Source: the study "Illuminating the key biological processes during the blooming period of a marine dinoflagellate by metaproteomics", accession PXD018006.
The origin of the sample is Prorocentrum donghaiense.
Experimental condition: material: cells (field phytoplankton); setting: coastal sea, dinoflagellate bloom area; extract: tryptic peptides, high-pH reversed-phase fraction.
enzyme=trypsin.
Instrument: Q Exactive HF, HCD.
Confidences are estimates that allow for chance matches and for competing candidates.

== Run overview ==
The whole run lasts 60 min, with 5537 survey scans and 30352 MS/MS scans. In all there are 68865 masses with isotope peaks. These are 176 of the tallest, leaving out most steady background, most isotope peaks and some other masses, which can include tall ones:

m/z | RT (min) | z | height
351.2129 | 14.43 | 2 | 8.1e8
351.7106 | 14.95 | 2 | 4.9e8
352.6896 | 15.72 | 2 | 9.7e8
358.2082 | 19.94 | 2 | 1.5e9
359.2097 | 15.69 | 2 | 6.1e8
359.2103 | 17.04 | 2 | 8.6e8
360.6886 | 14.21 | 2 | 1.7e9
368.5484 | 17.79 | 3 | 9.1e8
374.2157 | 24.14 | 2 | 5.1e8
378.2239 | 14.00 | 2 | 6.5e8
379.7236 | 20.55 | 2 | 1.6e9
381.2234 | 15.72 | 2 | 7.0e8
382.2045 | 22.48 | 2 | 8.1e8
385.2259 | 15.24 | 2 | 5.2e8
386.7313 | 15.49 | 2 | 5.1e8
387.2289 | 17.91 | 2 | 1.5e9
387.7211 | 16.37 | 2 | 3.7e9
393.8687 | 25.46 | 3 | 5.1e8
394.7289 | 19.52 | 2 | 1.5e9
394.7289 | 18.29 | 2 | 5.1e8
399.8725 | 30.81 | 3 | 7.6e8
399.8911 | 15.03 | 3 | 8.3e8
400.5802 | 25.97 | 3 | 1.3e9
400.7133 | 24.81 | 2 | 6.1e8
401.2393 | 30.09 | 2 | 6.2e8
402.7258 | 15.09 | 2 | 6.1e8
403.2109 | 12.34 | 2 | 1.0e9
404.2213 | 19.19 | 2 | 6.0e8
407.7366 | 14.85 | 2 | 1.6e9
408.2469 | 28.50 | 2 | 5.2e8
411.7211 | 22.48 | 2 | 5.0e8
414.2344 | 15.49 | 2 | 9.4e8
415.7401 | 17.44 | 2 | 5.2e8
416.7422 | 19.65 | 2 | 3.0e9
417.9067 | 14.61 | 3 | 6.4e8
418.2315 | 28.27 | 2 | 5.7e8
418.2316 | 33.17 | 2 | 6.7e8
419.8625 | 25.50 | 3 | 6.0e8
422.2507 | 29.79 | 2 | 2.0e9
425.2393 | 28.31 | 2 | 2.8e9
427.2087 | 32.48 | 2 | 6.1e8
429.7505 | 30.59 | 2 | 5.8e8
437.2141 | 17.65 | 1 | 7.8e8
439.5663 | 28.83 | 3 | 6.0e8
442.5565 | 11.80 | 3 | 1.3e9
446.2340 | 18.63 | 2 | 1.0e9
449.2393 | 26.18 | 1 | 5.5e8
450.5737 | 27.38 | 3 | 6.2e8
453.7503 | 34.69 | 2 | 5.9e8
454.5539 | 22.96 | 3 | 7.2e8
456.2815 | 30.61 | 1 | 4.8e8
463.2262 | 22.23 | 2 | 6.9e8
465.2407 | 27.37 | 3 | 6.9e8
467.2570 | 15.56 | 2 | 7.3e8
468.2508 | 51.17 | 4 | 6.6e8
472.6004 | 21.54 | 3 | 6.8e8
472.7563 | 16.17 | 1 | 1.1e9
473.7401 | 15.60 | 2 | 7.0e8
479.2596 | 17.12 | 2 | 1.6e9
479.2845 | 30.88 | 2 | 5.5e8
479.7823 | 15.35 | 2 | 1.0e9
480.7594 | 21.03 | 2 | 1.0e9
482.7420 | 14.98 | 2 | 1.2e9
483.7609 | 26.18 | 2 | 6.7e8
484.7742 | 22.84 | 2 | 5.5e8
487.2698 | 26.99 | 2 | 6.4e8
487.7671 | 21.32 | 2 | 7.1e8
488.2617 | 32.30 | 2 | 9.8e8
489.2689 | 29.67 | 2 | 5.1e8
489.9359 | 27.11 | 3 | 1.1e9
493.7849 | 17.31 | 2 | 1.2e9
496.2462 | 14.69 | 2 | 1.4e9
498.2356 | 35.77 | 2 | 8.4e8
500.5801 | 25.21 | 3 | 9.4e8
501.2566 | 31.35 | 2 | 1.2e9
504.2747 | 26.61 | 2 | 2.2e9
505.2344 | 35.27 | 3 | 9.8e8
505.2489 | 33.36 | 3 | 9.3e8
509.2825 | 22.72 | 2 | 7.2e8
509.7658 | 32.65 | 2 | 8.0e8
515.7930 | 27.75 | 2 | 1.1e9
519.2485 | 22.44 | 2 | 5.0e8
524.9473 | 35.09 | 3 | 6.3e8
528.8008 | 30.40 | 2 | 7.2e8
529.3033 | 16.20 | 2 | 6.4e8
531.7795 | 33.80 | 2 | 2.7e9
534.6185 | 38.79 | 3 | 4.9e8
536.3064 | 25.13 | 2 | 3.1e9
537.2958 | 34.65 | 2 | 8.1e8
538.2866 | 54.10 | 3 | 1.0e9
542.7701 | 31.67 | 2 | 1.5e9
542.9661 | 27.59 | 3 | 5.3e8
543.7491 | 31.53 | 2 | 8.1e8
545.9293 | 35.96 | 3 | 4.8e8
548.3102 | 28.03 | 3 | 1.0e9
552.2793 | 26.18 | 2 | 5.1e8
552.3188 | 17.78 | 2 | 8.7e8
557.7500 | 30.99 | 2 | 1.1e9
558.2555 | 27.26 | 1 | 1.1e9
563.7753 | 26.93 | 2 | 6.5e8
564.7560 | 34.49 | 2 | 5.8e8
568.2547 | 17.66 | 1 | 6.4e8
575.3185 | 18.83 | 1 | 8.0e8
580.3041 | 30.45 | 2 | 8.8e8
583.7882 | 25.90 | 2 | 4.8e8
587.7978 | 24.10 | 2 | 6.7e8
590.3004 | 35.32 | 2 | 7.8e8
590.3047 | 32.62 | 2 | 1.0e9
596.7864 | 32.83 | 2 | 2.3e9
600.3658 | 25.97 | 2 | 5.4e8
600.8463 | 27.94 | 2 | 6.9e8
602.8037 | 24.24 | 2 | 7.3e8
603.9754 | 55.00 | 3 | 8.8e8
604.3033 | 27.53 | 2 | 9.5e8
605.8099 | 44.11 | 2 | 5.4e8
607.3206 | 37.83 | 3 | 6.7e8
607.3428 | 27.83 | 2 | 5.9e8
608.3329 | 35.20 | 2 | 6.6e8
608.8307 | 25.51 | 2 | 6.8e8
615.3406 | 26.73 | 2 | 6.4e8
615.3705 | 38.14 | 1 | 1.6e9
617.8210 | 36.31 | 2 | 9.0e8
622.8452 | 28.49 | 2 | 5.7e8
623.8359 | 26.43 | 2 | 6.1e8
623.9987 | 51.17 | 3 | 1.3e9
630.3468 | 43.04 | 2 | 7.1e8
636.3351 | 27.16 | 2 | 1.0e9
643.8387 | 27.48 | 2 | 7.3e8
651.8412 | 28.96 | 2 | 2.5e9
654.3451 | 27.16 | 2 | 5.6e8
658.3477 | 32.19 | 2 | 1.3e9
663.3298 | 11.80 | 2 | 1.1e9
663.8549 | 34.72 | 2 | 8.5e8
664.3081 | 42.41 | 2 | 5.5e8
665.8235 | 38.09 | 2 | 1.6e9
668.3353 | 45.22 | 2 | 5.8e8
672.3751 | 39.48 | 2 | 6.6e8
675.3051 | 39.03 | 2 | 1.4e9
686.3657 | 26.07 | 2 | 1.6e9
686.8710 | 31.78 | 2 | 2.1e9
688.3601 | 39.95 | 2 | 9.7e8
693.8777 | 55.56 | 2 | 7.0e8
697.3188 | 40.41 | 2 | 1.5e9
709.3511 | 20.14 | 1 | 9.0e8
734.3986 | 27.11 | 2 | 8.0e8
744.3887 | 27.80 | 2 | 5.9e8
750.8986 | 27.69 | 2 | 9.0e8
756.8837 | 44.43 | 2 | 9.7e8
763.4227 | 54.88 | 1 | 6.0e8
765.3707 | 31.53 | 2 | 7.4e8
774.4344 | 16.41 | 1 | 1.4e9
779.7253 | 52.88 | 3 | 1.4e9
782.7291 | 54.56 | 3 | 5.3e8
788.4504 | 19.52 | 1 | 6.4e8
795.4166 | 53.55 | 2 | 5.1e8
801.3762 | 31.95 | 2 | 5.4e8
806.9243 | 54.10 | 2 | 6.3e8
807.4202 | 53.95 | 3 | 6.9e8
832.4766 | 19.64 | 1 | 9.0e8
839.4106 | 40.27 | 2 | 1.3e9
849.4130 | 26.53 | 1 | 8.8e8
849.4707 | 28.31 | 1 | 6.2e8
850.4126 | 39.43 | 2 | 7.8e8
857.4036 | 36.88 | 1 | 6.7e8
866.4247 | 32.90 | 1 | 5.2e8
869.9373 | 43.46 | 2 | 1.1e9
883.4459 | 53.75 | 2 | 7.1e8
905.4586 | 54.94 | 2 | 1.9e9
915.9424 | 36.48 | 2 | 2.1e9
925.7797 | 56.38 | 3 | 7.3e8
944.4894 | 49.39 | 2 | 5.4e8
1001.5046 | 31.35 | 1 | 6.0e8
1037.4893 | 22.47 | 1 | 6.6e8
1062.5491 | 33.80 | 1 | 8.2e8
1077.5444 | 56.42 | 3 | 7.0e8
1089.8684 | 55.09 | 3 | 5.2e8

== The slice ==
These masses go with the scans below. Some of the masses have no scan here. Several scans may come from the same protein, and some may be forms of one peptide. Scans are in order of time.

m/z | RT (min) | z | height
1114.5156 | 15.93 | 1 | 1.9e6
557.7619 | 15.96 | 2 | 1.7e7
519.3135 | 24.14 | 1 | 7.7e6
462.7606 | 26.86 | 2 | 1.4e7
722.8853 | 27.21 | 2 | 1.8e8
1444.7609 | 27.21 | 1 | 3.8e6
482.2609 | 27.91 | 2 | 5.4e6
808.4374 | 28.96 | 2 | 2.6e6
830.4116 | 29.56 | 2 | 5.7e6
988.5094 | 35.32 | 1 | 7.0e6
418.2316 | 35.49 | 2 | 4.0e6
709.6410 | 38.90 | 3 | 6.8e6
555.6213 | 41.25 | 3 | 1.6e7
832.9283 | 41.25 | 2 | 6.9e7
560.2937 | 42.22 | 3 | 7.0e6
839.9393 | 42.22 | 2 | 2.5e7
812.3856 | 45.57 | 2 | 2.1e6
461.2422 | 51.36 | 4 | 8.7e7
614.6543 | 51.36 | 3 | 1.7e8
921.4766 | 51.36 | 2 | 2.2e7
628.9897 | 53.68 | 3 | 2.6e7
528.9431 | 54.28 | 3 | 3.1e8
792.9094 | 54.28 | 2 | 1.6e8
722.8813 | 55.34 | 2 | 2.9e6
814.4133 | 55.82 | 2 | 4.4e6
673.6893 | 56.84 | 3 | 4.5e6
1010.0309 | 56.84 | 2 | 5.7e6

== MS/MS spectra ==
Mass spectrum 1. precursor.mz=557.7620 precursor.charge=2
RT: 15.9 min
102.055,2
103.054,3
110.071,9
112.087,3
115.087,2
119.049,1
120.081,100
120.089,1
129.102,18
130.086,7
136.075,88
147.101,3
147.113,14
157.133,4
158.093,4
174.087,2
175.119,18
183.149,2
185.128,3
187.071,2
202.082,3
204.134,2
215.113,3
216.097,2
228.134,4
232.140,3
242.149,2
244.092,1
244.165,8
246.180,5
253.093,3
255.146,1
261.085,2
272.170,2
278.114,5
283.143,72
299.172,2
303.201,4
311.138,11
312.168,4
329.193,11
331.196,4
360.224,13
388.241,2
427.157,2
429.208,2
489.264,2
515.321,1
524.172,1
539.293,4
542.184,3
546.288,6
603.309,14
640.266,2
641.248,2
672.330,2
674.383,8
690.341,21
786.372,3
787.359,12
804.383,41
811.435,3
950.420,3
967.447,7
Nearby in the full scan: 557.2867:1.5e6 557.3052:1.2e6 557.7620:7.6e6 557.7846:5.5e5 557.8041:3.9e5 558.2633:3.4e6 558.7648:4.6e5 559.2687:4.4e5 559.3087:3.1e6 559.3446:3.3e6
Possible sequences: {"FYNSGGEGGVK": "99%"}
Fragment ions: 102.06 -> imm E | 120.08 -> imm F | 129.10 -> y1-H2O | 130.09 -> y1-NH3 | 136.08 -> imm Y | 147.11 -> y1 | 174.09 -> int NS-CO | 187.07 -> int GE | 202.08 -> int NS | 244.09 -> int GGE | 246.18 -> y2 | 278.11 -> int YN | 283.14 -> a2 | 303.20 -> y3 | 311.14 -> b2 | 360.22 -> y4 | 489.26 -> y5 | 546.29 -> y6 | 603.31 -> y7 | 672.33 -> y8-H2O | 690.34 -> y8 | 786.37 -> y9-H2O | 787.36 -> y9-NH3 | 804.38 -> y9 | 950.42 -> y10-NH3 | 967.45 -> y10

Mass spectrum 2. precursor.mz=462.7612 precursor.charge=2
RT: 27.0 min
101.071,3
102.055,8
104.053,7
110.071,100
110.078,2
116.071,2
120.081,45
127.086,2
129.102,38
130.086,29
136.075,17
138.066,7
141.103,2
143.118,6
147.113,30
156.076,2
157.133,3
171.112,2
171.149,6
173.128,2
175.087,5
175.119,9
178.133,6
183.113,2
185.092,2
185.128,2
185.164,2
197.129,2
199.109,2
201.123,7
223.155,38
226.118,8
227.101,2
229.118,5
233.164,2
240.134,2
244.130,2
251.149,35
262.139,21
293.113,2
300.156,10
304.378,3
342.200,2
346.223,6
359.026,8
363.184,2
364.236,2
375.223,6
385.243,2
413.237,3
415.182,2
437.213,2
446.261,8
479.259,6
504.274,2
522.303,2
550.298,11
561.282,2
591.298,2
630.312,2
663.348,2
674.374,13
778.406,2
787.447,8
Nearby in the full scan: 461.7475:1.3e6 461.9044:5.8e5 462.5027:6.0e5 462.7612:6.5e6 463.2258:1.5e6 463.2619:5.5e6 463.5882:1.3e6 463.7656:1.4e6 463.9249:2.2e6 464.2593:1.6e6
Possible sequences: {"HLLDAVKE": "75%"}
Fragment ions: 102.06 -> imm E | 110.07 -> imm H | 143.12 -> int AV-CO | 171.11 -> int AV | 201.12 -> int LD-CO | 223.16 -> a2 | 229.12 -> int LD | 240.13 -> b4^2 | 251.15 -> b2 | 300.16 -> int LDA | 342.20 -> int LLD | 346.22 -> b3-H2O | 364.24 -> b3 | 375.22 -> y3 | 413.24 -> int LLDA | 446.26 -> y4 | 479.26 -> b4 | 522.30 -> a5 | 550.30 -> b5 | 561.28 -> y5 | 674.37 -> y6 | 787.45 -> y7

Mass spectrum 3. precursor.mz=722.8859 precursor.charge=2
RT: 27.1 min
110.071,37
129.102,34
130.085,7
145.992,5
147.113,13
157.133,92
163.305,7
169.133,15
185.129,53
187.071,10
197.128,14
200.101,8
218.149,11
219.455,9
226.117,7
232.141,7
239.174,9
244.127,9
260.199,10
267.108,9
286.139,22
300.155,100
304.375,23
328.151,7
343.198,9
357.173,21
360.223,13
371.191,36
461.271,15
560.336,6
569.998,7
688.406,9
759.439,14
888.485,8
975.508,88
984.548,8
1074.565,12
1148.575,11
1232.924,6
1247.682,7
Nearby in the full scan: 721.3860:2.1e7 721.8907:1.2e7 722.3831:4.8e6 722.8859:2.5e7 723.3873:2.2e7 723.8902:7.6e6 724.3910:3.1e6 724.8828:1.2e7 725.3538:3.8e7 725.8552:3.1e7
Possible sequences: {"AIDAVSEAQVTAAAK": "99%"}
Fragment ions: 129.10 -> y1-H2O | 130.09 -> y1-NH3 | 147.11 -> y1 | 157.13 -> a2 | 185.13 -> b2 | 187.07 -> int DA | 200.10 -> int AQ | 218.15 -> y2 | 226.12 -> int TAA-H2O | 244.13 -> int TAA | 286.14 -> int DAV | 300.16 -> b3 | 343.20 -> y4-NH3 | 360.22 -> y4 | 371.19 -> b4 | 461.27 -> y5 | 560.34 -> y6 | 688.41 -> y7 | 759.44 -> y8 | 888.49 -> y9 | 975.51 -> y10 | 1074.57 -> y11

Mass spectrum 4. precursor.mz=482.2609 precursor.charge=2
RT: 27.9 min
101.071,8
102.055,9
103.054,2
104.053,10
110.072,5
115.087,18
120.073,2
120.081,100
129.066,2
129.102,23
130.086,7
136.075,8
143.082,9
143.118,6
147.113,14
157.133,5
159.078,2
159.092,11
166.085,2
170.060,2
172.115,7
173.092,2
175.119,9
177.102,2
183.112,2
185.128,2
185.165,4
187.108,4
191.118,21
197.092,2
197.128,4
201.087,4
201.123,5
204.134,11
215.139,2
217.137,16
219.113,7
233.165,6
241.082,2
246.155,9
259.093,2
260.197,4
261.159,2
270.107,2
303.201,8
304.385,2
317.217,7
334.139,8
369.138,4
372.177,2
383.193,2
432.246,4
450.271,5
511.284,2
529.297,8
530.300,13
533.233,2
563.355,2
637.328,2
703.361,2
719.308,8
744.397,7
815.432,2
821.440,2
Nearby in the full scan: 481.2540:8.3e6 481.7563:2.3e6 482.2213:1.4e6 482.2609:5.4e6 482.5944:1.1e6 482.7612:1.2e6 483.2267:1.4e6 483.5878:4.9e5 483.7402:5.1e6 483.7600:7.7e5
Possible sequences: {"AAEEIFVGK": "45%", "AAEELFVGK": "45%"}
These differ only by I and L, which have the same mass.
Fragment ions (best match): 102.06 -> imm E | 115.09 -> a2 | 120.08 -> imm F | 129.10 -> y1-H2O | 130.09 -> y1-NH3 | 143.08 -> b2 | 147.11 -> y1 | 187.11 -> y2-NH3 | 204.13 -> y2 | 303.20 -> y3 | 372.18 -> int EEI | 450.27 -> y4 | 563.36 -> y5 | 821.44 -> y7

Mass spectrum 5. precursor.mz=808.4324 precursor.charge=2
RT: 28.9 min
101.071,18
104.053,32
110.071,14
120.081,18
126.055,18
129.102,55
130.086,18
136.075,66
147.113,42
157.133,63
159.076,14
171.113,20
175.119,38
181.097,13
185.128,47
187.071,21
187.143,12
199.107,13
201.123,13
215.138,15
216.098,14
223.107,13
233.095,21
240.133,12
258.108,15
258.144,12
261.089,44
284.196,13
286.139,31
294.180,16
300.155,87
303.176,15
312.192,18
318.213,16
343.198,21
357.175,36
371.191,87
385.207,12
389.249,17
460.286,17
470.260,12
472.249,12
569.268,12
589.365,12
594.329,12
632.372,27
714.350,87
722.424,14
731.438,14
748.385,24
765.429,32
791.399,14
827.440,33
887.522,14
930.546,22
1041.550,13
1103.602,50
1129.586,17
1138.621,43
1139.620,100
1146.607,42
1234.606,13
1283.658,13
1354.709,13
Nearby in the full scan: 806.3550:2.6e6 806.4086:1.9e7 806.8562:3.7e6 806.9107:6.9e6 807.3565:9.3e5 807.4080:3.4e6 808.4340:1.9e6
Compared with scan 3, the neutral mass is about 171.09 Da heavier. Recurring here: scan 3's b2, b3, b4 and y1. Shifted by that mass: that scan's y2 to 389.25 (y3 here), y5 to 632.37 (y6 here), y6 to 731.44 (y7 here), y10 to 1146.61 (y11 here).
Possible sequences: {"AIDAVSEAQVTAAAK(+43.01)K": "90%"}
Fragment ions: 101.07 -> imm Q | 129.10 -> y1-H2O | 130.09 -> y1-NH3 | 147.11 -> y1 | 157.13 -> a2 | 185.13 -> b2 | 240.13 -> int AVS-H2O | 258.14 -> int AVS | 286.14 -> int DAV | 300.16 -> b3 | 318.21 -> y2 | 343.20 -> a4 | 371.19 -> b4 | 389.25 -> y3 | 460.29 -> y4 | 470.26 -> b5 | 632.37 -> y6 | 731.44 -> y7 | 1129.59 -> y11-NH3 | 1146.61 -> y11

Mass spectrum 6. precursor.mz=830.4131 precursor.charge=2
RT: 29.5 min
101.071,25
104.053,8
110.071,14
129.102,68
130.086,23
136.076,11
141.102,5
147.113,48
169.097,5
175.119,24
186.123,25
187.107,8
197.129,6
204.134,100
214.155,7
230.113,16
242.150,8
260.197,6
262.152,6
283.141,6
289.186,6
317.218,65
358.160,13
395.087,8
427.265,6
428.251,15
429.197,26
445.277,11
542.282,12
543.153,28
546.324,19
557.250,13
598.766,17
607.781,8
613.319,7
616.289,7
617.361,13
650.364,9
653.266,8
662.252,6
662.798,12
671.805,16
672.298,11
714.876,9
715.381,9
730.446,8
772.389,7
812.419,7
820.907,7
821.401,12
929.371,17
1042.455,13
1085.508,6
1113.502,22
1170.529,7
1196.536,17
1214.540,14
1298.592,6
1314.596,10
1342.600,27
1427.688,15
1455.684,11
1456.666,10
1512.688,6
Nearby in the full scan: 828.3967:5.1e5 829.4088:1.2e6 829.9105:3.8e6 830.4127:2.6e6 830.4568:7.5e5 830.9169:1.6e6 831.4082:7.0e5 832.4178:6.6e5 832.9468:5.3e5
Possible sequences: {"DDEHRFELATQLGK via the M+1 peak": "99%"}
Fragment ions: 101.07 -> imm Q | 110.07 -> imm H | 129.10 -> y1-H2O | 130.09 -> y1-NH3 | 147.11 -> y1 | 186.12 -> y2-H2O | 187.11 -> y2-NH3 | 204.13 -> y2 | 214.16 -> int QL-CO | 230.11 -> int TQ | 242.15 -> int QL | 317.22 -> y3 | 427.27 -> y4-H2O | 428.25 -> y4-NH3 | 445.28 -> y4 | 546.32 -> y5 | 557.25 -> b9^2 | 598.77 -> b10-H2O^2 | 607.78 -> b10^2 | 617.36 -> y6 | 650.36 -> y11^2 | 653.27 -> b5 | 662.80 -> b11-H2O^2 | 671.81 -> b11^2 | 714.88 -> y12^2 | 715.38 -> y12^2 13C | 730.45 -> y7 | 772.39 -> y13^2 | 820.91 -> p-H2O^2 | 821.40 -> p-NH3^2 | 929.37 -> b7 | 1042.46 -> b8 | 1113.50 -> b9 | 1196.54 -> b10-H2O | 1214.54 -> b10 | 1342.60 -> b11 | 1427.69 -> a12 | 1455.68 -> b12 | 1512.69 -> b13

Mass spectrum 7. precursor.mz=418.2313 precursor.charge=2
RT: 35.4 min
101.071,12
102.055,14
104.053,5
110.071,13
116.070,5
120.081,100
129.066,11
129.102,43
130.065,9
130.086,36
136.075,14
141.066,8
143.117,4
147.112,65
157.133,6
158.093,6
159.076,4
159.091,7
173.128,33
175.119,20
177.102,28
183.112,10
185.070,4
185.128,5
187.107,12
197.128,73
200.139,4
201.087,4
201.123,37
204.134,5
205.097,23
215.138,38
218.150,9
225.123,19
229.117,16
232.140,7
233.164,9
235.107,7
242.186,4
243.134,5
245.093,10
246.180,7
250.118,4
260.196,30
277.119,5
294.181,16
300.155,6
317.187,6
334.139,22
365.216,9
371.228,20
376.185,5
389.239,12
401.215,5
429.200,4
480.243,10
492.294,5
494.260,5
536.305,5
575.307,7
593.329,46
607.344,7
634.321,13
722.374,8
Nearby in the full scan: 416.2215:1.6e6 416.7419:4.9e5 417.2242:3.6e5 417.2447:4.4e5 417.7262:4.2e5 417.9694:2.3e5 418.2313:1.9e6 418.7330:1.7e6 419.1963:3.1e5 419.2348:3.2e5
Possible sequences: {"ELGFEIK": "80%"}
Fragment ions: 102.06 -> a1 | 120.08 -> imm F | 129.10 -> y1-H2O | 130.09 -> y1-NH3 | 147.11 -> y1 | 215.14 -> a2 | 225.12 -> b2-H2O | 242.19 -> y2-H2O | 243.13 -> b2 | 260.20 -> y2 | 300.16 -> b3 | 334.14 -> int GFE | 371.23 -> y3-H2O | 389.24 -> y3 | 536.31 -> y4 | 593.33 -> y5

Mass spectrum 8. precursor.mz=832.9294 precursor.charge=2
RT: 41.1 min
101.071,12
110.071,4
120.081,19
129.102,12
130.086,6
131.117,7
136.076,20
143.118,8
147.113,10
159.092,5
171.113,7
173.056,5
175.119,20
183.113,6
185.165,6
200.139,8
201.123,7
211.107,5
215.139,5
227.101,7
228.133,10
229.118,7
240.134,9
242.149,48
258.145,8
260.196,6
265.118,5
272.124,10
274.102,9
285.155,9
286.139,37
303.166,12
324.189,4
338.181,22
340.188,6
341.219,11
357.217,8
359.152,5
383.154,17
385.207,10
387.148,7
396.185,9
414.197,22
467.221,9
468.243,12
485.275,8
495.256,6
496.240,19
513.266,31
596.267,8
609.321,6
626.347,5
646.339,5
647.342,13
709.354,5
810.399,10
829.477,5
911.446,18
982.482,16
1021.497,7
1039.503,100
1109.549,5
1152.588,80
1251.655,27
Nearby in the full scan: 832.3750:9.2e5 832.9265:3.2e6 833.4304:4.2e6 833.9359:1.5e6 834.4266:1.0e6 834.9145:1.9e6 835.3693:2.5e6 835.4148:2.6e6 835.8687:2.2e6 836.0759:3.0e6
Possible sequences: {"GDLQVIGATTIEEYR": "99%"}
Fragment ions: 101.07 -> imm Q | 136.08 -> imm Y | 143.12 -> int IG-CO | 171.11 -> int IG | 173.06 -> b2 | 175.12 -> y1 | 200.14 -> int QV-CO | 201.12 -> int DL-CO | 215.14 -> int TI | 228.13 -> int QV | 229.12 -> int DL | 242.15 -> int LQ | 258.15 -> a3 | 286.14 -> b3 | 338.18 -> y2 | 341.22 -> int LQV | 396.19 -> b4-H2O | 414.20 -> b4 | 467.22 -> y3 | 495.26 -> b5-H2O | 496.24 -> b5-NH3 | 513.27 -> b5 | 596.27 -> y4 | 609.32 -> b6-NH3 | 626.35 -> b6 | 709.35 -> y5 | 810.40 -> y6 | 911.45 -> y7 | 982.48 -> y8 | 1021.50 -> y9-H2O | 1039.50 -> y9 | 1152.59 -> y10 | 1251.66 -> y11

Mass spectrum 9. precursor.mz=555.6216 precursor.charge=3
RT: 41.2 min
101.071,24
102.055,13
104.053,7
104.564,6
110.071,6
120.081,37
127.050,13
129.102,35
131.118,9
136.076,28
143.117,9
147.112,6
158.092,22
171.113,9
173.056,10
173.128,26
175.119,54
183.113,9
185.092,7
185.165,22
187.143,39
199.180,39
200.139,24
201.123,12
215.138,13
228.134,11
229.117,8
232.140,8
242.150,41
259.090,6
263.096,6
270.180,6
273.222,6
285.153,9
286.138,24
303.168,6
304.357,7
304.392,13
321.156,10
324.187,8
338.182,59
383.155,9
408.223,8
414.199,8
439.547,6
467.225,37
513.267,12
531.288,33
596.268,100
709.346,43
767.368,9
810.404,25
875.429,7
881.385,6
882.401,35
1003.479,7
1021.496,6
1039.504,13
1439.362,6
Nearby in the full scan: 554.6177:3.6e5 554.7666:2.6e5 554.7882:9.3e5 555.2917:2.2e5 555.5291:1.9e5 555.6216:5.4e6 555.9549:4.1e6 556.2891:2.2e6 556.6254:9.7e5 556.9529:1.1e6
Same neutral mass as scan 8, at another charge and at about the same time. Shared peaks include that scan's b5, y1, y2, y3, y4, y5, y6 and y9.
Possible sequences: {"GDLQVIGATTIEEYR": "99%"}
Fragment ions: 101.07 -> imm Q | 102.06 -> imm E | 136.08 -> imm Y | 143.12 -> int IG-CO | 158.09 -> y1-NH3 | 171.11 -> int IG | 173.06 -> b2 | 175.12 -> y1 | 187.14 -> int TI-CO | 200.14 -> int QV-CO | 201.12 -> int DL-CO | 215.14 -> int TI | 228.13 -> int QV | 229.12 -> int DL | 242.15 -> int LQ | 259.09 -> int EE | 270.18 -> int VIG | 286.14 -> b3 | 321.16 -> y2-NH3 | 338.18 -> y2 | 414.20 -> b4 | 467.23 -> y3 | 513.27 -> b5 | 596.27 -> y4 | 709.35 -> y5 | 810.40 -> y6 | 1021.50 -> y9-H2O | 1039.50 -> y9

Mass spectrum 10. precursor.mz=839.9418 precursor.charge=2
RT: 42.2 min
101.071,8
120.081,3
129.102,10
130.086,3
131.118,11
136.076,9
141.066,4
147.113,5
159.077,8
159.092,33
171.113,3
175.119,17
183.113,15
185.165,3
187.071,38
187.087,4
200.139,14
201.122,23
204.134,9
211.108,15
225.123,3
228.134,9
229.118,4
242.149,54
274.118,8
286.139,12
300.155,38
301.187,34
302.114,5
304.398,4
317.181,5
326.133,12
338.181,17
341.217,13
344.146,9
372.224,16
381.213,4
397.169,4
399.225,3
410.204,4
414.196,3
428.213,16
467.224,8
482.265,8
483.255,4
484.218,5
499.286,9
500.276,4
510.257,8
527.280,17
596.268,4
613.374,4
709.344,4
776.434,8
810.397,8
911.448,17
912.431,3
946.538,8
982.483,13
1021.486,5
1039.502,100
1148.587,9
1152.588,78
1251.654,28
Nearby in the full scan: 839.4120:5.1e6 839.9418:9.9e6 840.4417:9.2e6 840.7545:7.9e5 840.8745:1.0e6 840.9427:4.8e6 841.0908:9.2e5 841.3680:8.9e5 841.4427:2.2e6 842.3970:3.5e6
Possible sequences: not identified

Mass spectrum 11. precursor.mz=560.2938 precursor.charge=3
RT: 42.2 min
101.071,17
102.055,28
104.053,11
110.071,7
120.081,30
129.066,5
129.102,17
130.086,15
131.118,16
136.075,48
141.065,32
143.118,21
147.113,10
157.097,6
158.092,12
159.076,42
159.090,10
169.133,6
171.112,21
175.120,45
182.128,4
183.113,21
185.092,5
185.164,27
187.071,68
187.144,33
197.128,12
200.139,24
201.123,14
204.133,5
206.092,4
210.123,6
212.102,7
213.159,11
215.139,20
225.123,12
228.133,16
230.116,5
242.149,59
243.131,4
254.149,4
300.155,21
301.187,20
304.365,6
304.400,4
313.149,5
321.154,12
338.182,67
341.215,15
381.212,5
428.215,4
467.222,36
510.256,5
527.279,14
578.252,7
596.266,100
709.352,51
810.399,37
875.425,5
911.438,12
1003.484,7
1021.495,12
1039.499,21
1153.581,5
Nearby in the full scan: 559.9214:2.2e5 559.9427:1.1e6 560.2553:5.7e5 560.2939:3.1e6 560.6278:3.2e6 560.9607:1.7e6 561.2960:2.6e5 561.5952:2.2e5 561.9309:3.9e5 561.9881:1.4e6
Possible sequences: no reliable match

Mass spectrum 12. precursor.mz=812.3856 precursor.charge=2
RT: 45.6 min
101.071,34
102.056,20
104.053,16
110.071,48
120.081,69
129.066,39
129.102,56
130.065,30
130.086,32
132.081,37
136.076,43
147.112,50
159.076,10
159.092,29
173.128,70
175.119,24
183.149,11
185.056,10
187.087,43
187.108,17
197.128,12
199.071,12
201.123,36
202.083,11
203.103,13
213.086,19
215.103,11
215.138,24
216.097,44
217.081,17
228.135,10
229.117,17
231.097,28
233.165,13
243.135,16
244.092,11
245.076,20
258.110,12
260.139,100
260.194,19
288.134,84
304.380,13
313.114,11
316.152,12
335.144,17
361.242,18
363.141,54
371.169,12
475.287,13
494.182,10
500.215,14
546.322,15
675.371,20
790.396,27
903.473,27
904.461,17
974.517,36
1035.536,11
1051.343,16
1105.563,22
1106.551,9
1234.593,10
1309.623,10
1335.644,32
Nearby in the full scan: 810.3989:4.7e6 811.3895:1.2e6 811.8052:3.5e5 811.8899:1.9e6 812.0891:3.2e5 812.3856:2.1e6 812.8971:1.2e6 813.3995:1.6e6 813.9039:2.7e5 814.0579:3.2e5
Possible sequences: {"TWTEMALDEANTLK via the M+1 peak": "90%"}
Fragment ions: 102.06 -> imm E | 104.05 -> imm M | 129.10 -> y1-H2O | 130.09 -> y1-NH3 | 147.11 -> y1 | 159.09 -> imm W | 260.14 -> a2 | 260.19 -> y2 | 288.13 -> b2 | 361.24 -> y3 | 371.17 -> b3-H2O | 475.29 -> y4 | 500.22 -> b4-H2O | 546.32 -> y5 | 675.37 -> y6 | 790.40 -> y7 | 903.47 -> y8 | 974.52 -> y9 | 1105.56 -> y10 | 1234.59 -> y11 | 1335.64 -> y12

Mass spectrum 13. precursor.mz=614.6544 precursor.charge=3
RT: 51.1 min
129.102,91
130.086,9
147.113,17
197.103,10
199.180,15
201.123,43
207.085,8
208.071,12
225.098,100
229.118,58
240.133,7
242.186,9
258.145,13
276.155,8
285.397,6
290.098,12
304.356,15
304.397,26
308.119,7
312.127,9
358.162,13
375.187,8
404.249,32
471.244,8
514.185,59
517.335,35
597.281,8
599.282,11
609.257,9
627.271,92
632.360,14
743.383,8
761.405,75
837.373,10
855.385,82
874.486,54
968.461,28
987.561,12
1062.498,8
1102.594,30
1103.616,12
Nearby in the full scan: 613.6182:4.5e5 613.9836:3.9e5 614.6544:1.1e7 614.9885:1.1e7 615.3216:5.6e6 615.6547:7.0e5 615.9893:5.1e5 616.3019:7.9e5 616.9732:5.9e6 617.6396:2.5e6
Possible sequences: {"SHSSDILDLLEDLKEK": "99%"}
Fragment ions: 129.10 -> y1-H2O | 130.09 -> y1-NH3 | 147.11 -> y1 | 197.10 -> a2 | 201.12 -> int DI-CO | 207.09 -> b2-H2O | 225.10 -> b2 | 229.12 -> int DI | 242.19 -> int LK | 258.15 -> y2-H2O | 276.16 -> y2 | 290.10 -> int SSD | 312.13 -> b3 | 358.16 -> int LED | 404.25 -> y3 | 471.24 -> int DLLE | 514.19 -> b5 | 517.34 -> y4 | 609.26 -> b6-H2O | 627.27 -> b6 | 632.36 -> y5 | 743.38 -> y6-H2O | 761.41 -> y6 | 837.37 -> b8-H2O | 855.39 -> b8 | 874.49 -> y7 | 968.46 -> b9 | 987.56 -> y8 | 1102.59 -> y9

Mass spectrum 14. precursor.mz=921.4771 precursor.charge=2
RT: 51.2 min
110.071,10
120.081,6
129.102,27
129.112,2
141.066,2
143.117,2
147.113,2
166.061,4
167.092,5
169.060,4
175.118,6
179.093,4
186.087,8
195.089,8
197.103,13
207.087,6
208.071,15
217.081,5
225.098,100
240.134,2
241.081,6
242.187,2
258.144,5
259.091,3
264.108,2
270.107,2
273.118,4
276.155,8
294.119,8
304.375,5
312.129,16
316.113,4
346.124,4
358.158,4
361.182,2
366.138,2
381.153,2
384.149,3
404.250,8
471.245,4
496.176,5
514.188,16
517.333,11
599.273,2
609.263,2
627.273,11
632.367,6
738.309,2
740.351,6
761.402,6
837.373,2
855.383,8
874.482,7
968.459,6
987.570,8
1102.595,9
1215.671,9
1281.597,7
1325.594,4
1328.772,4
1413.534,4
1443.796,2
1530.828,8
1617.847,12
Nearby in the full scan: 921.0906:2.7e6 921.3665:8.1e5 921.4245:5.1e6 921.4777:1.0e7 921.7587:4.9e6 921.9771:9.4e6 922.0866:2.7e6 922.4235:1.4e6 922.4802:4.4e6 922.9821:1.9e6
Same neutral mass as scan 13, in a different charge state and at about the same time. The peaks in common include scan 13's y2, y3, y4, y5, y6, y7, y8 and y9.
Possible sequences: {"SHSSDILDLLEDLKEK": "99%"}
Fragment ions: 110.07 -> imm H | 129.10 -> y1-H2O | 147.11 -> y1 | 197.10 -> a2 | 207.09 -> b2-H2O | 225.10 -> b2 | 242.19 -> int LK | 258.14 -> y2-H2O | 276.16 -> y2 | 294.12 -> b3-H2O | 312.13 -> b3 | 358.16 -> int LED | 381.15 -> b4-H2O | 404.25 -> y3 | 471.25 -> int DLLE | 496.18 -> b5-H2O | 514.19 -> b5 | 517.33 -> y4 | 599.27 -> a6 | 609.26 -> b6-H2O | 627.27 -> b6 | 632.37 -> y5 | 740.35 -> b7 | 761.40 -> y6 | 837.37 -> b8-H2O | 855.38 -> b8 | 874.48 -> y7 | 968.46 -> b9 | 987.57 -> y8 | 1102.60 -> y9 | 1215.67 -> y10 | 1328.77 -> y11 | 1443.80 -> y12 | 1530.83 -> y13 | 1617.85 -> y14

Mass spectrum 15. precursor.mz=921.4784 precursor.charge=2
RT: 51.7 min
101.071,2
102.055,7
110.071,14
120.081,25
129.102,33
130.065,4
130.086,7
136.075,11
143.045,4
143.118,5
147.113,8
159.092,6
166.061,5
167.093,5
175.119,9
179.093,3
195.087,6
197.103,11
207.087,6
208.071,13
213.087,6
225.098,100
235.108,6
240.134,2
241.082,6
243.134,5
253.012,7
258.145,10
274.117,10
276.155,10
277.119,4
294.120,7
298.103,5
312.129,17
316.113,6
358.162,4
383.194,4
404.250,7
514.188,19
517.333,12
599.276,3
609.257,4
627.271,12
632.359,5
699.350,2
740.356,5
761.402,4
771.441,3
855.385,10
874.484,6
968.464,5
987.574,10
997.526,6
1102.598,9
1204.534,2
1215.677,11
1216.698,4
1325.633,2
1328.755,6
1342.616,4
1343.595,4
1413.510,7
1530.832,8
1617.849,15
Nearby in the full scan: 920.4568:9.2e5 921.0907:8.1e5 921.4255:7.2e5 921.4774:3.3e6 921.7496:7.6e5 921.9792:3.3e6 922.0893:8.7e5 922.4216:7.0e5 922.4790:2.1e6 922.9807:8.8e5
Same neutral mass as scan 13, in a different charge state. The peaks in common include scan 13's y2, y3, y4, y5, y6, y7, y8 and y9.
Possible sequences: {"SHSSDILDLLEDLKEK": "99%"}
Fragment ions: 102.06 -> imm E | 110.07 -> imm H | 129.10 -> y1-H2O | 130.09 -> y1-NH3 | 147.11 -> y1 | 197.10 -> a2 | 207.09 -> b2-H2O | 225.10 -> b2 | 243.13 -> int LE | 258.15 -> y2-H2O | 276.16 -> y2 | 294.12 -> b3-H2O | 312.13 -> b3 | 358.16 -> int LED | 404.25 -> y3 | 514.19 -> b5 | 517.33 -> y4 | 599.28 -> a6 | 609.26 -> b6-H2O | 627.27 -> b6 | 632.36 -> y5 | 740.36 -> b7 | 761.40 -> y6 | 855.39 -> b8 | 874.48 -> y7 | 968.46 -> b9 | 987.57 -> y8 | 1102.60 -> y9 | 1215.68 -> y10 | 1325.63 -> b12 | 1328.76 -> y11 | 1530.83 -> y13 | 1617.85 -> y14

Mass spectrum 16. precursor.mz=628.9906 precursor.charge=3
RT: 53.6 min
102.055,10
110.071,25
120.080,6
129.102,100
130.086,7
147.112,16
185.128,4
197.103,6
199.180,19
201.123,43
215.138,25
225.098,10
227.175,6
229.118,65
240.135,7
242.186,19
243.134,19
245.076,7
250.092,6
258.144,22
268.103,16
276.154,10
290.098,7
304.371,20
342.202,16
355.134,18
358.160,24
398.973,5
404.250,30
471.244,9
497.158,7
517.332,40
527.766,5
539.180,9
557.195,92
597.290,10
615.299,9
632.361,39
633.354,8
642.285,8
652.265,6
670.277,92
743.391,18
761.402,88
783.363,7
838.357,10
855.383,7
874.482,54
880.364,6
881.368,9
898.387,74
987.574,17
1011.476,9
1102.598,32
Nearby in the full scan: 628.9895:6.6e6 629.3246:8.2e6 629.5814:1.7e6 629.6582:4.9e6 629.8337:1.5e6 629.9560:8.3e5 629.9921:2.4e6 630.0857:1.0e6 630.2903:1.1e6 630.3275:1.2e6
Against scan 15, this peptide measures about 43.01 Da heavier. The peaks in common include that scan's y2, y3, y4, y5, y6, y7, y8 and y9. Moved by the same mass: that scan's b2 to 268.10, b3 to 355.13, b5 to 557.20, b6 to 670.28, b7 to 783.36.
Possible sequences: {"(+43.01)-SHSSDILDLLEDLKEK": "90%"}
Fragment ions: 102.06 -> imm E | 110.07 -> imm H | 129.10 -> y1-H2O | 130.09 -> y1-NH3 | 147.11 -> y1 | 197.10 -> int HS-CO | 199.18 -> int IL-CO | 201.12 -> int DI-CO | 215.14 -> int LE-CO | 225.10 -> int HS | 227.18 -> int IL | 229.12 -> int DI | 242.19 -> int LK | 243.13 -> int LE | 245.08 -> int ED | 250.09 -> b2-H2O | 258.14 -> y2-H2O | 268.10 -> b2 | 276.15 -> y2 | 290.10 -> int SSD | 342.20 -> int DIL | 355.13 -> b3 | 358.16 -> int LED | 404.25 -> y3 | 471.24 -> int DLLE | 517.33 -> y4 | 539.18 -> b5-H2O | 557.20 -> b5 | 632.36 -> y5 | 642.29 -> a6 | 652.27 -> b6-H2O | 670.28 -> b6 | 743.39 -> y6-H2O | 761.40 -> y6 | 783.36 -> b7 | 874.48 -> y7 | 898.39 -> b8 | 987.57 -> y8 | 1011.48 -> b9 | 1102.60 -> y9

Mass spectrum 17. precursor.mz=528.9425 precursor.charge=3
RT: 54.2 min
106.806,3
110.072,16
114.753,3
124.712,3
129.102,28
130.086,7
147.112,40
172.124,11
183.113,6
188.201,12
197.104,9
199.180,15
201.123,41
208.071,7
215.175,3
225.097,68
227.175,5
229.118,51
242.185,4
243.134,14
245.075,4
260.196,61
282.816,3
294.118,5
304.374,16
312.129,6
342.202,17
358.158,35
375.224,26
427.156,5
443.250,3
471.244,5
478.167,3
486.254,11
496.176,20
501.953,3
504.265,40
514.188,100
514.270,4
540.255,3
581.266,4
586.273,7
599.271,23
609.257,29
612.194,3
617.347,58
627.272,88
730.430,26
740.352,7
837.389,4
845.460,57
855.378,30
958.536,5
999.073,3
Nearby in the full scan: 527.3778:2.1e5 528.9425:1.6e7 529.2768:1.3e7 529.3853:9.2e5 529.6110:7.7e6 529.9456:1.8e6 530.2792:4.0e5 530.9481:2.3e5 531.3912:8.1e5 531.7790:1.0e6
Against scan 14, the neutral mass is about 257.13 Da lighter. Recurring here: scan 14's b2, b3, b5, b6, b7, b8 and y1. Shifted by that mass: that scan's y4 to 260.20 (y2 here), y5 to 375.22 (y3 here), y6 to 504.27 (y4 here), y7 to 617.35 (y5 here), y8 to 730.43 (y6 here).
Possible sequences: {"SHSSDILDLLEDLK": "99%"}
Fragment ions: 110.07 -> imm H | 129.10 -> y1-H2O | 130.09 -> y1-NH3 | 147.11 -> y1 | 197.10 -> a2 | 199.18 -> int IL-CO | 201.12 -> int DI-CO | 225.10 -> b2 | 227.18 -> int IL | 229.12 -> int DI | 242.19 -> y2-H2O | 243.13 -> int LE | 245.08 -> int ED | 260.20 -> y2 | 294.12 -> b3-H2O | 312.13 -> b3 | 342.20 -> int DIL | 358.16 -> int LED | 375.22 -> y3 | 427.16 -> int HSSD | 471.24 -> int DLLE | 486.25 -> y4-H2O | 496.18 -> b5-H2O | 504.27 -> y4 | 514.19 -> b5 | 609.26 -> b6-H2O | 617.35 -> y5 | 627.27 -> b6 | 730.43 -> y6 | 740.35 -> b7 | 845.46 -> y7 | 855.38 -> b8 | 958.54 -> y8

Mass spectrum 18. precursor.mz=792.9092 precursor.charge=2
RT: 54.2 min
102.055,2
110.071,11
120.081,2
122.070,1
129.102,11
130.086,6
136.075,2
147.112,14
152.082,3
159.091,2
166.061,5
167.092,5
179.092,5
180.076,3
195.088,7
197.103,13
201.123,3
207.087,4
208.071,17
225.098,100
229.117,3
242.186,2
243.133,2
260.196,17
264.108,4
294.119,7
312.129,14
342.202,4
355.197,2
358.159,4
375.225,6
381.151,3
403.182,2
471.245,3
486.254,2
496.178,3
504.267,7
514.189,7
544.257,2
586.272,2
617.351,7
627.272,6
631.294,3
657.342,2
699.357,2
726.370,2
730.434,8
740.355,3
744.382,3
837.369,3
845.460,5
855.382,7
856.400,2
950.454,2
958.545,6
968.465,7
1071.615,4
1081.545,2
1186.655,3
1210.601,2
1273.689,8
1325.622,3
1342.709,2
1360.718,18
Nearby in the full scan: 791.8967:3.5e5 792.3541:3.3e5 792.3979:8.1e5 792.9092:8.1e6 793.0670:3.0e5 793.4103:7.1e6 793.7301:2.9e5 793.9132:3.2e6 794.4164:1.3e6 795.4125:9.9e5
Same neutral mass as scan 17, at another charge and at about the same time. Shared peaks include that scan's y1, y2, y3, y4, y5, y6, y7 and y8.
Possible sequences: {"SHSSDILDLLEDLK": "99%"}
Fragment ions: 102.06 -> imm E | 110.07 -> imm H | 129.10 -> y1-H2O | 130.09 -> y1-NH3 | 147.11 -> y1 | 197.10 -> a2 | 201.12 -> int DI-CO | 207.09 -> b2-H2O | 225.10 -> b2 | 229.12 -> int DI | 242.19 -> y2-H2O | 243.13 -> int LE | 260.20 -> y2 | 294.12 -> b3-H2O | 312.13 -> b3 | 342.20 -> int DIL | 358.16 -> int LED | 375.23 -> y3 | 381.15 -> b4-H2O | 403.18 -> int SSDI | 471.25 -> int DLLE | 486.25 -> y4-H2O | 496.18 -> b5-H2O | 504.27 -> y4 | 514.19 -> b5 | 617.35 -> y5 | 627.27 -> b6 | 730.43 -> y6 | 740.36 -> b7 | 837.37 -> b8-H2O | 845.46 -> y7 | 855.38 -> b8 | 950.45 -> b9-H2O | 958.55 -> y8 | 968.47 -> b9 | 1071.62 -> y9 | 1081.55 -> b10 | 1186.66 -> y10 | 1210.60 -> b11 | 1273.69 -> y11 | 1325.62 -> b12 | 1342.71 -> y12-H2O | 1360.72 -> y12

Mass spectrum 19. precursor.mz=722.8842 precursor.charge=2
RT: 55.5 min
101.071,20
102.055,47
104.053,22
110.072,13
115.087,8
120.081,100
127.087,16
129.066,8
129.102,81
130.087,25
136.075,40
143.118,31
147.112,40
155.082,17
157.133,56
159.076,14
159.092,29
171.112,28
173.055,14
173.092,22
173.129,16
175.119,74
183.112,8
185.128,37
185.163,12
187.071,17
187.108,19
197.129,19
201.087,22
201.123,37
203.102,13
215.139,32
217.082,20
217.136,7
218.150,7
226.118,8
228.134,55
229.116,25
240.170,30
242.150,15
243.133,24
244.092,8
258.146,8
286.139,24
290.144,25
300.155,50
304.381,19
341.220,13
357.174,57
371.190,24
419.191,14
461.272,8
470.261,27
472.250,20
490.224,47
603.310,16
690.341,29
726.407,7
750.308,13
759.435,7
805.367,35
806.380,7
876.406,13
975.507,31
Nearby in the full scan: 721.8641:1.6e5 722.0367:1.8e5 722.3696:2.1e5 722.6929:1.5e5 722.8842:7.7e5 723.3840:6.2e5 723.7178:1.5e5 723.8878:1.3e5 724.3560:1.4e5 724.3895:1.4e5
Same precursor as scan 3, but 28 min later. Recurring here: that scan's b2, b3, b4, y1, y2, y5, y8 and y10.
Possible sequences: {"AIDAVSEAQVTAAAK": "99%"}
Fragment ions: 101.07 -> imm Q | 102.06 -> imm E | 129.10 -> y1-H2O | 130.09 -> y1-NH3 | 147.11 -> y1 | 157.13 -> a2 | 185.13 -> b2 | 201.12 -> y2-NH3 | 218.15 -> y2 | 258.15 -> int AVS | 286.14 -> int DAV | 300.16 -> b3 | 371.19 -> b4 | 461.27 -> y5 | 470.26 -> b5 | 759.44 -> y8 | 975.51 -> y10

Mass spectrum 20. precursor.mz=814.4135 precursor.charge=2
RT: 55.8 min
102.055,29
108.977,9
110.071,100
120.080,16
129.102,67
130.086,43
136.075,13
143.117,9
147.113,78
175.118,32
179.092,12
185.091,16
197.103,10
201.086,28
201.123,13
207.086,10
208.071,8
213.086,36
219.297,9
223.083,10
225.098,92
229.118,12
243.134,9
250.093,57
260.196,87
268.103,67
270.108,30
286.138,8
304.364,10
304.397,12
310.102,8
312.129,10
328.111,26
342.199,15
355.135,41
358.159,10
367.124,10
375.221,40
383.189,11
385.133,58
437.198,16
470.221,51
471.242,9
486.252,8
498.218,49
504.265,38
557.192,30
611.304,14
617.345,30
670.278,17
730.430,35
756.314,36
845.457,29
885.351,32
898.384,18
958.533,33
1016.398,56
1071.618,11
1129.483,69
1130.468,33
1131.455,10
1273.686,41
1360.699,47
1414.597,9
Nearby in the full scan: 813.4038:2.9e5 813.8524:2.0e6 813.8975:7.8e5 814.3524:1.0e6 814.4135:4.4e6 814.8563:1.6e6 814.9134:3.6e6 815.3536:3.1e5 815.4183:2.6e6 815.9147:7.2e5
Against scan 17, this peptide measures about 43.01 Da heavier. Shared peaks include scan 17's y1, y2, y3, y4, y5, y6, y7 and y8. Shifted by that mass: that scan's b2 to 268.10, b3 to 355.14, b5 to 557.19, b6 to 670.28, b8 to 898.38.
Possible sequences: {"(+43.01)-SHSSDILDLLEDLK": "90%"}
Fragment ions: 102.06 -> imm E | 110.07 -> imm H | 129.10 -> y1-H2O | 130.09 -> y1-NH3 | 147.11 -> y1 | 197.10 -> int HS-CO | 201.12 -> int DI-CO | 207.09 -> int HS-H2O | 225.10 -> int HS | 229.12 -> int DI | 243.13 -> int LE | 250.09 -> b2-H2O | 260.20 -> y2 | 268.10 -> b2 | 312.13 -> int HSS | 342.20 -> int DIL | 355.14 -> b3 | 358.16 -> int LED | 375.22 -> y3 | 471.24 -> int DLLE | 486.25 -> y4-H2O | 504.27 -> y4 | 557.19 -> b5 | 617.35 -> y5 | 670.28 -> b6 | 730.43 -> y6 | 845.46 -> y7 | 898.38 -> b8 | 958.53 -> y8 | 1071.62 -> y9 | 1273.69 -> y11 | 1360.70 -> y12

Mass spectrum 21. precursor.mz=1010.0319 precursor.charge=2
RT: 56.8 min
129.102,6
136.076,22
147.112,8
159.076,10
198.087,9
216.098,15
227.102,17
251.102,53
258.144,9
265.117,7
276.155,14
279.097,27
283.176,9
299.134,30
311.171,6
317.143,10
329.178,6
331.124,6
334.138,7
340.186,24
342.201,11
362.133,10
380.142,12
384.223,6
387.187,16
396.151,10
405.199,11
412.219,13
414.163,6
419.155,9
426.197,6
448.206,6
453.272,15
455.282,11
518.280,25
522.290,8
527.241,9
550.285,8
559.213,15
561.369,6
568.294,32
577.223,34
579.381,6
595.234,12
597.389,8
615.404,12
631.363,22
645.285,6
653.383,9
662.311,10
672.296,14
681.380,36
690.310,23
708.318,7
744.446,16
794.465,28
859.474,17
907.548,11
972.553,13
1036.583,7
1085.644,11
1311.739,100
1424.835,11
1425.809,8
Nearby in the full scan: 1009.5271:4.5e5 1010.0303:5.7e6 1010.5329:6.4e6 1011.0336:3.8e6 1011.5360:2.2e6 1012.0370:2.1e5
Possible sequences: {"DYTGGTLPELIDIIIEEK": "99%"}
Fragment ions: 129.10 -> y1-H2O | 136.08 -> imm Y | 147.11 -> y1 | 159.08 -> int TG | 198.09 -> int TGG-H2O | 216.10 -> int TGG | 227.10 -> int PE | 251.10 -> a2 | 258.14 -> y2-H2O | 265.12 -> int YT | 276.16 -> y2 | 279.10 -> b2 | 317.14 -> int TGGT | 340.19 -> int LPE | 342.20 -> int LID | 362.13 -> b3-H2O | 380.14 -> b3 | 387.19 -> y3-H2O | 405.20 -> y3 | 419.16 -> b4-H2O | 453.27 -> int LPEL | 455.28 -> int LIDI | 518.28 -> y4 | 568.29 -> int PELID | 577.22 -> b6-H2O | 595.23 -> b6 | 631.36 -> y5 | 681.38 -> int PELIDI | 690.31 -> b7-H2O | 708.32 -> b7 | 744.45 -> y6 | 859.47 -> y7 | 972.55 -> y8 | 1085.64 -> y9 | 1311.74 -> y11 | 1424.84 -> y12

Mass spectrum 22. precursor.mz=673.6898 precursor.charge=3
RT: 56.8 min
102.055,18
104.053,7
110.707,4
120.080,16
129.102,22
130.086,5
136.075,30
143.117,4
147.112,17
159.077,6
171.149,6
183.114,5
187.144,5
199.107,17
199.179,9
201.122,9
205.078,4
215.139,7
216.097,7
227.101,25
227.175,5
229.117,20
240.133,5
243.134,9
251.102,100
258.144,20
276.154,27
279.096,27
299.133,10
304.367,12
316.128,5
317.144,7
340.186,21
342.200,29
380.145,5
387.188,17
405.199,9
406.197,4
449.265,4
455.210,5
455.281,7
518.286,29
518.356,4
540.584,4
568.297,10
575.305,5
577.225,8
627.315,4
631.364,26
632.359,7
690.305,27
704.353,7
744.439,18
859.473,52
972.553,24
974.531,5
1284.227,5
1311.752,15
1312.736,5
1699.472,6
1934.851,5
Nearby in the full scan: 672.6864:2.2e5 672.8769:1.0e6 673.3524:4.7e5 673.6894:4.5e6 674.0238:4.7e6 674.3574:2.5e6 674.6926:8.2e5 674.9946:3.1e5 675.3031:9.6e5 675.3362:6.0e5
Same neutral mass as scan 21, at another charge and at about the same time. The peaks in common include that scan's y2, y3, y4, y5, y6, y7, y8 and y11.
Possible sequences: {"DYTGGTLPELIDIIIEEK": "99%"}
Fragment ions: 102.06 -> imm E | 129.10 -> y1-H2O | 130.09 -> y1-NH3 | 136.08 -> imm Y | 147.11 -> y1 | 159.08 -> int TG | 187.14 -> int TL-CO | 199.11 -> int PE-CO | 199.18 -> int LI-CO | 201.12 -> int ID-CO | 215.14 -> int TL | 216.10 -> int TGG | 227.10 -> int PE | 227.18 -> int LI | 229.12 -> int ID | 243.13 -> int EL | 251.10 -> a2 | 258.14 -> y2-H2O | 276.15 -> y2 | 279.10 -> b2 | 317.14 -> int TGGT | 340.19 -> int LPE | 342.20 -> int LID | 380.15 -> b3 | 387.19 -> y3-H2O | 405.20 -> y3 | 455.28 -> int LIDI | 518.29 -> y4 | 568.30 -> int PELID | 577.23 -> b6-H2O | 631.36 -> y5 | 690.31 -> b7-H2O | 744.44 -> y6 | 859.47 -> y7 | 972.55 -> y8 | 1311.75 -> y11

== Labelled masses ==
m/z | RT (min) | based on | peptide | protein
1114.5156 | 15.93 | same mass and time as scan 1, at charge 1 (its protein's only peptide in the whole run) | FYNSGGEGGVK | V-type proton ATPase subunit a (A0ABN9U1B6) (rests on one peptide)
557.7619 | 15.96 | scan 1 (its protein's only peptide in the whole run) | FYNSGGEGGVK | V-type proton ATPase subunit a (A0ABN9U1B6) (rests on one peptide)
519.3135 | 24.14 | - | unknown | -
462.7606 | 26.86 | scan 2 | HLLDAVKE (uncertain) | DSBA-like thioredoxin domain-containing protein (A0ABN9RIX5), if the peptide is right
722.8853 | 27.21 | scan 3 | AIDAVSEAQVTAAAK | Mitochondrial-processing peptidase subunit alpha (A0ABN9RM74)
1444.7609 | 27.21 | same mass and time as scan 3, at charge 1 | AIDAVSEAQVTAAAK | Mitochondrial-processing peptidase subunit alpha (A0ABN9RM74)
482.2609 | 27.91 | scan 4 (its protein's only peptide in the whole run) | AAEEIFVGK (I or L uncertain) | Peptidase M41 domain-containing protein (A0ABN9RRF4) (rests on one peptide)
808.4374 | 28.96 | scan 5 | AIDAVSEAQVTAAAK(+43.01)K | Mitochondrial-processing peptidase subunit alpha (A0ABN9RM74)
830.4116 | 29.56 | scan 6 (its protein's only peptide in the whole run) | DDEHRFELATQLGK via the M+1 peak | COPA/B TPR domain-containing protein (A0ABN9RA71) (rests on one peptide)
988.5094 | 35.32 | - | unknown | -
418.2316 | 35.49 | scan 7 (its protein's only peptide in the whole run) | ELGFEIK (uncertain) | DUF218 domain-containing protein (A0ABN9WPK8), if the peptide is right (rests on one peptide)
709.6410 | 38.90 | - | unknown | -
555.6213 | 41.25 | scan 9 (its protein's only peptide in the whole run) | GDLQVIGATTIEEYR | Uncharacterized protein (A0ABN9W273) (rests on one peptide)
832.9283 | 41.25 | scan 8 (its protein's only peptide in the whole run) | GDLQVIGATTIEEYR | Uncharacterized protein (A0ABN9W273) (rests on one peptide)
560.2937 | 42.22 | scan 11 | unknown | -
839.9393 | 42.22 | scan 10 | unknown | -
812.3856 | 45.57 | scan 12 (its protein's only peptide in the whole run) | TWTEMALDEANTLK via the M+1 peak | Uncharacterized protein (A0ABN9WQ88) (rests on one peptide)
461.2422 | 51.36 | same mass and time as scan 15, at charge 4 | SHSSDILDLLEDLKEK | Uncharacterized protein (A0ABN9XWJ8)
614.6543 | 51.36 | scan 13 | SHSSDILDLLEDLKEK | Uncharacterized protein (A0ABN9XWJ8)
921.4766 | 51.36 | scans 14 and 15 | SHSSDILDLLEDLKEK | Uncharacterized protein (A0ABN9XWJ8)
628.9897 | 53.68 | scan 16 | (+43.01)-SHSSDILDLLEDLKEK | Uncharacterized protein (A0ABN9XWJ8)
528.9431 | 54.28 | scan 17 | SHSSDILDLLEDLK | Uncharacterized protein (A0ABN9XWJ8)
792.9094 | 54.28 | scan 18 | SHSSDILDLLEDLK | Uncharacterized protein (A0ABN9XWJ8)
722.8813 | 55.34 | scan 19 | AIDAVSEAQVTAAAK | Mitochondrial-processing peptidase subunit alpha (A0ABN9RM74)
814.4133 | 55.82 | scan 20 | (+43.01)-SHSSDILDLLEDLK | Uncharacterized protein (A0ABN9XWJ8)
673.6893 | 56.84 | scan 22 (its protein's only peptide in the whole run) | DYTGGTLPELIDIIIEEK | Nitronate monooxygenase domain-containing protein (A0ABN9XG45) (rests on one peptide)
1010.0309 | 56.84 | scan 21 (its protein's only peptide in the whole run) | DYTGGTLPELIDIIIEEK | Nitronate monooxygenase domain-containing protein (A0ABN9XG45) (rests on one peptide)

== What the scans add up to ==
- Scans 3, 5 and 19: 2 peptides of Mitochondrial-processing peptidase subunit alpha (PCOR1329_LOCUS22030, A0ABN9RM74, Prorocentrum cordatum). These scans cover residues 285-300 of its 329 residues.
- Scans 13, 14, 15, 16, 17, 18 and 20: 2 peptides of Uncharacterized protein (PCOR1329_LOCUS79196, A0ABN9XWJ8, Prorocentrum cordatum). These scans cover residues 78-93 of its 275 residues.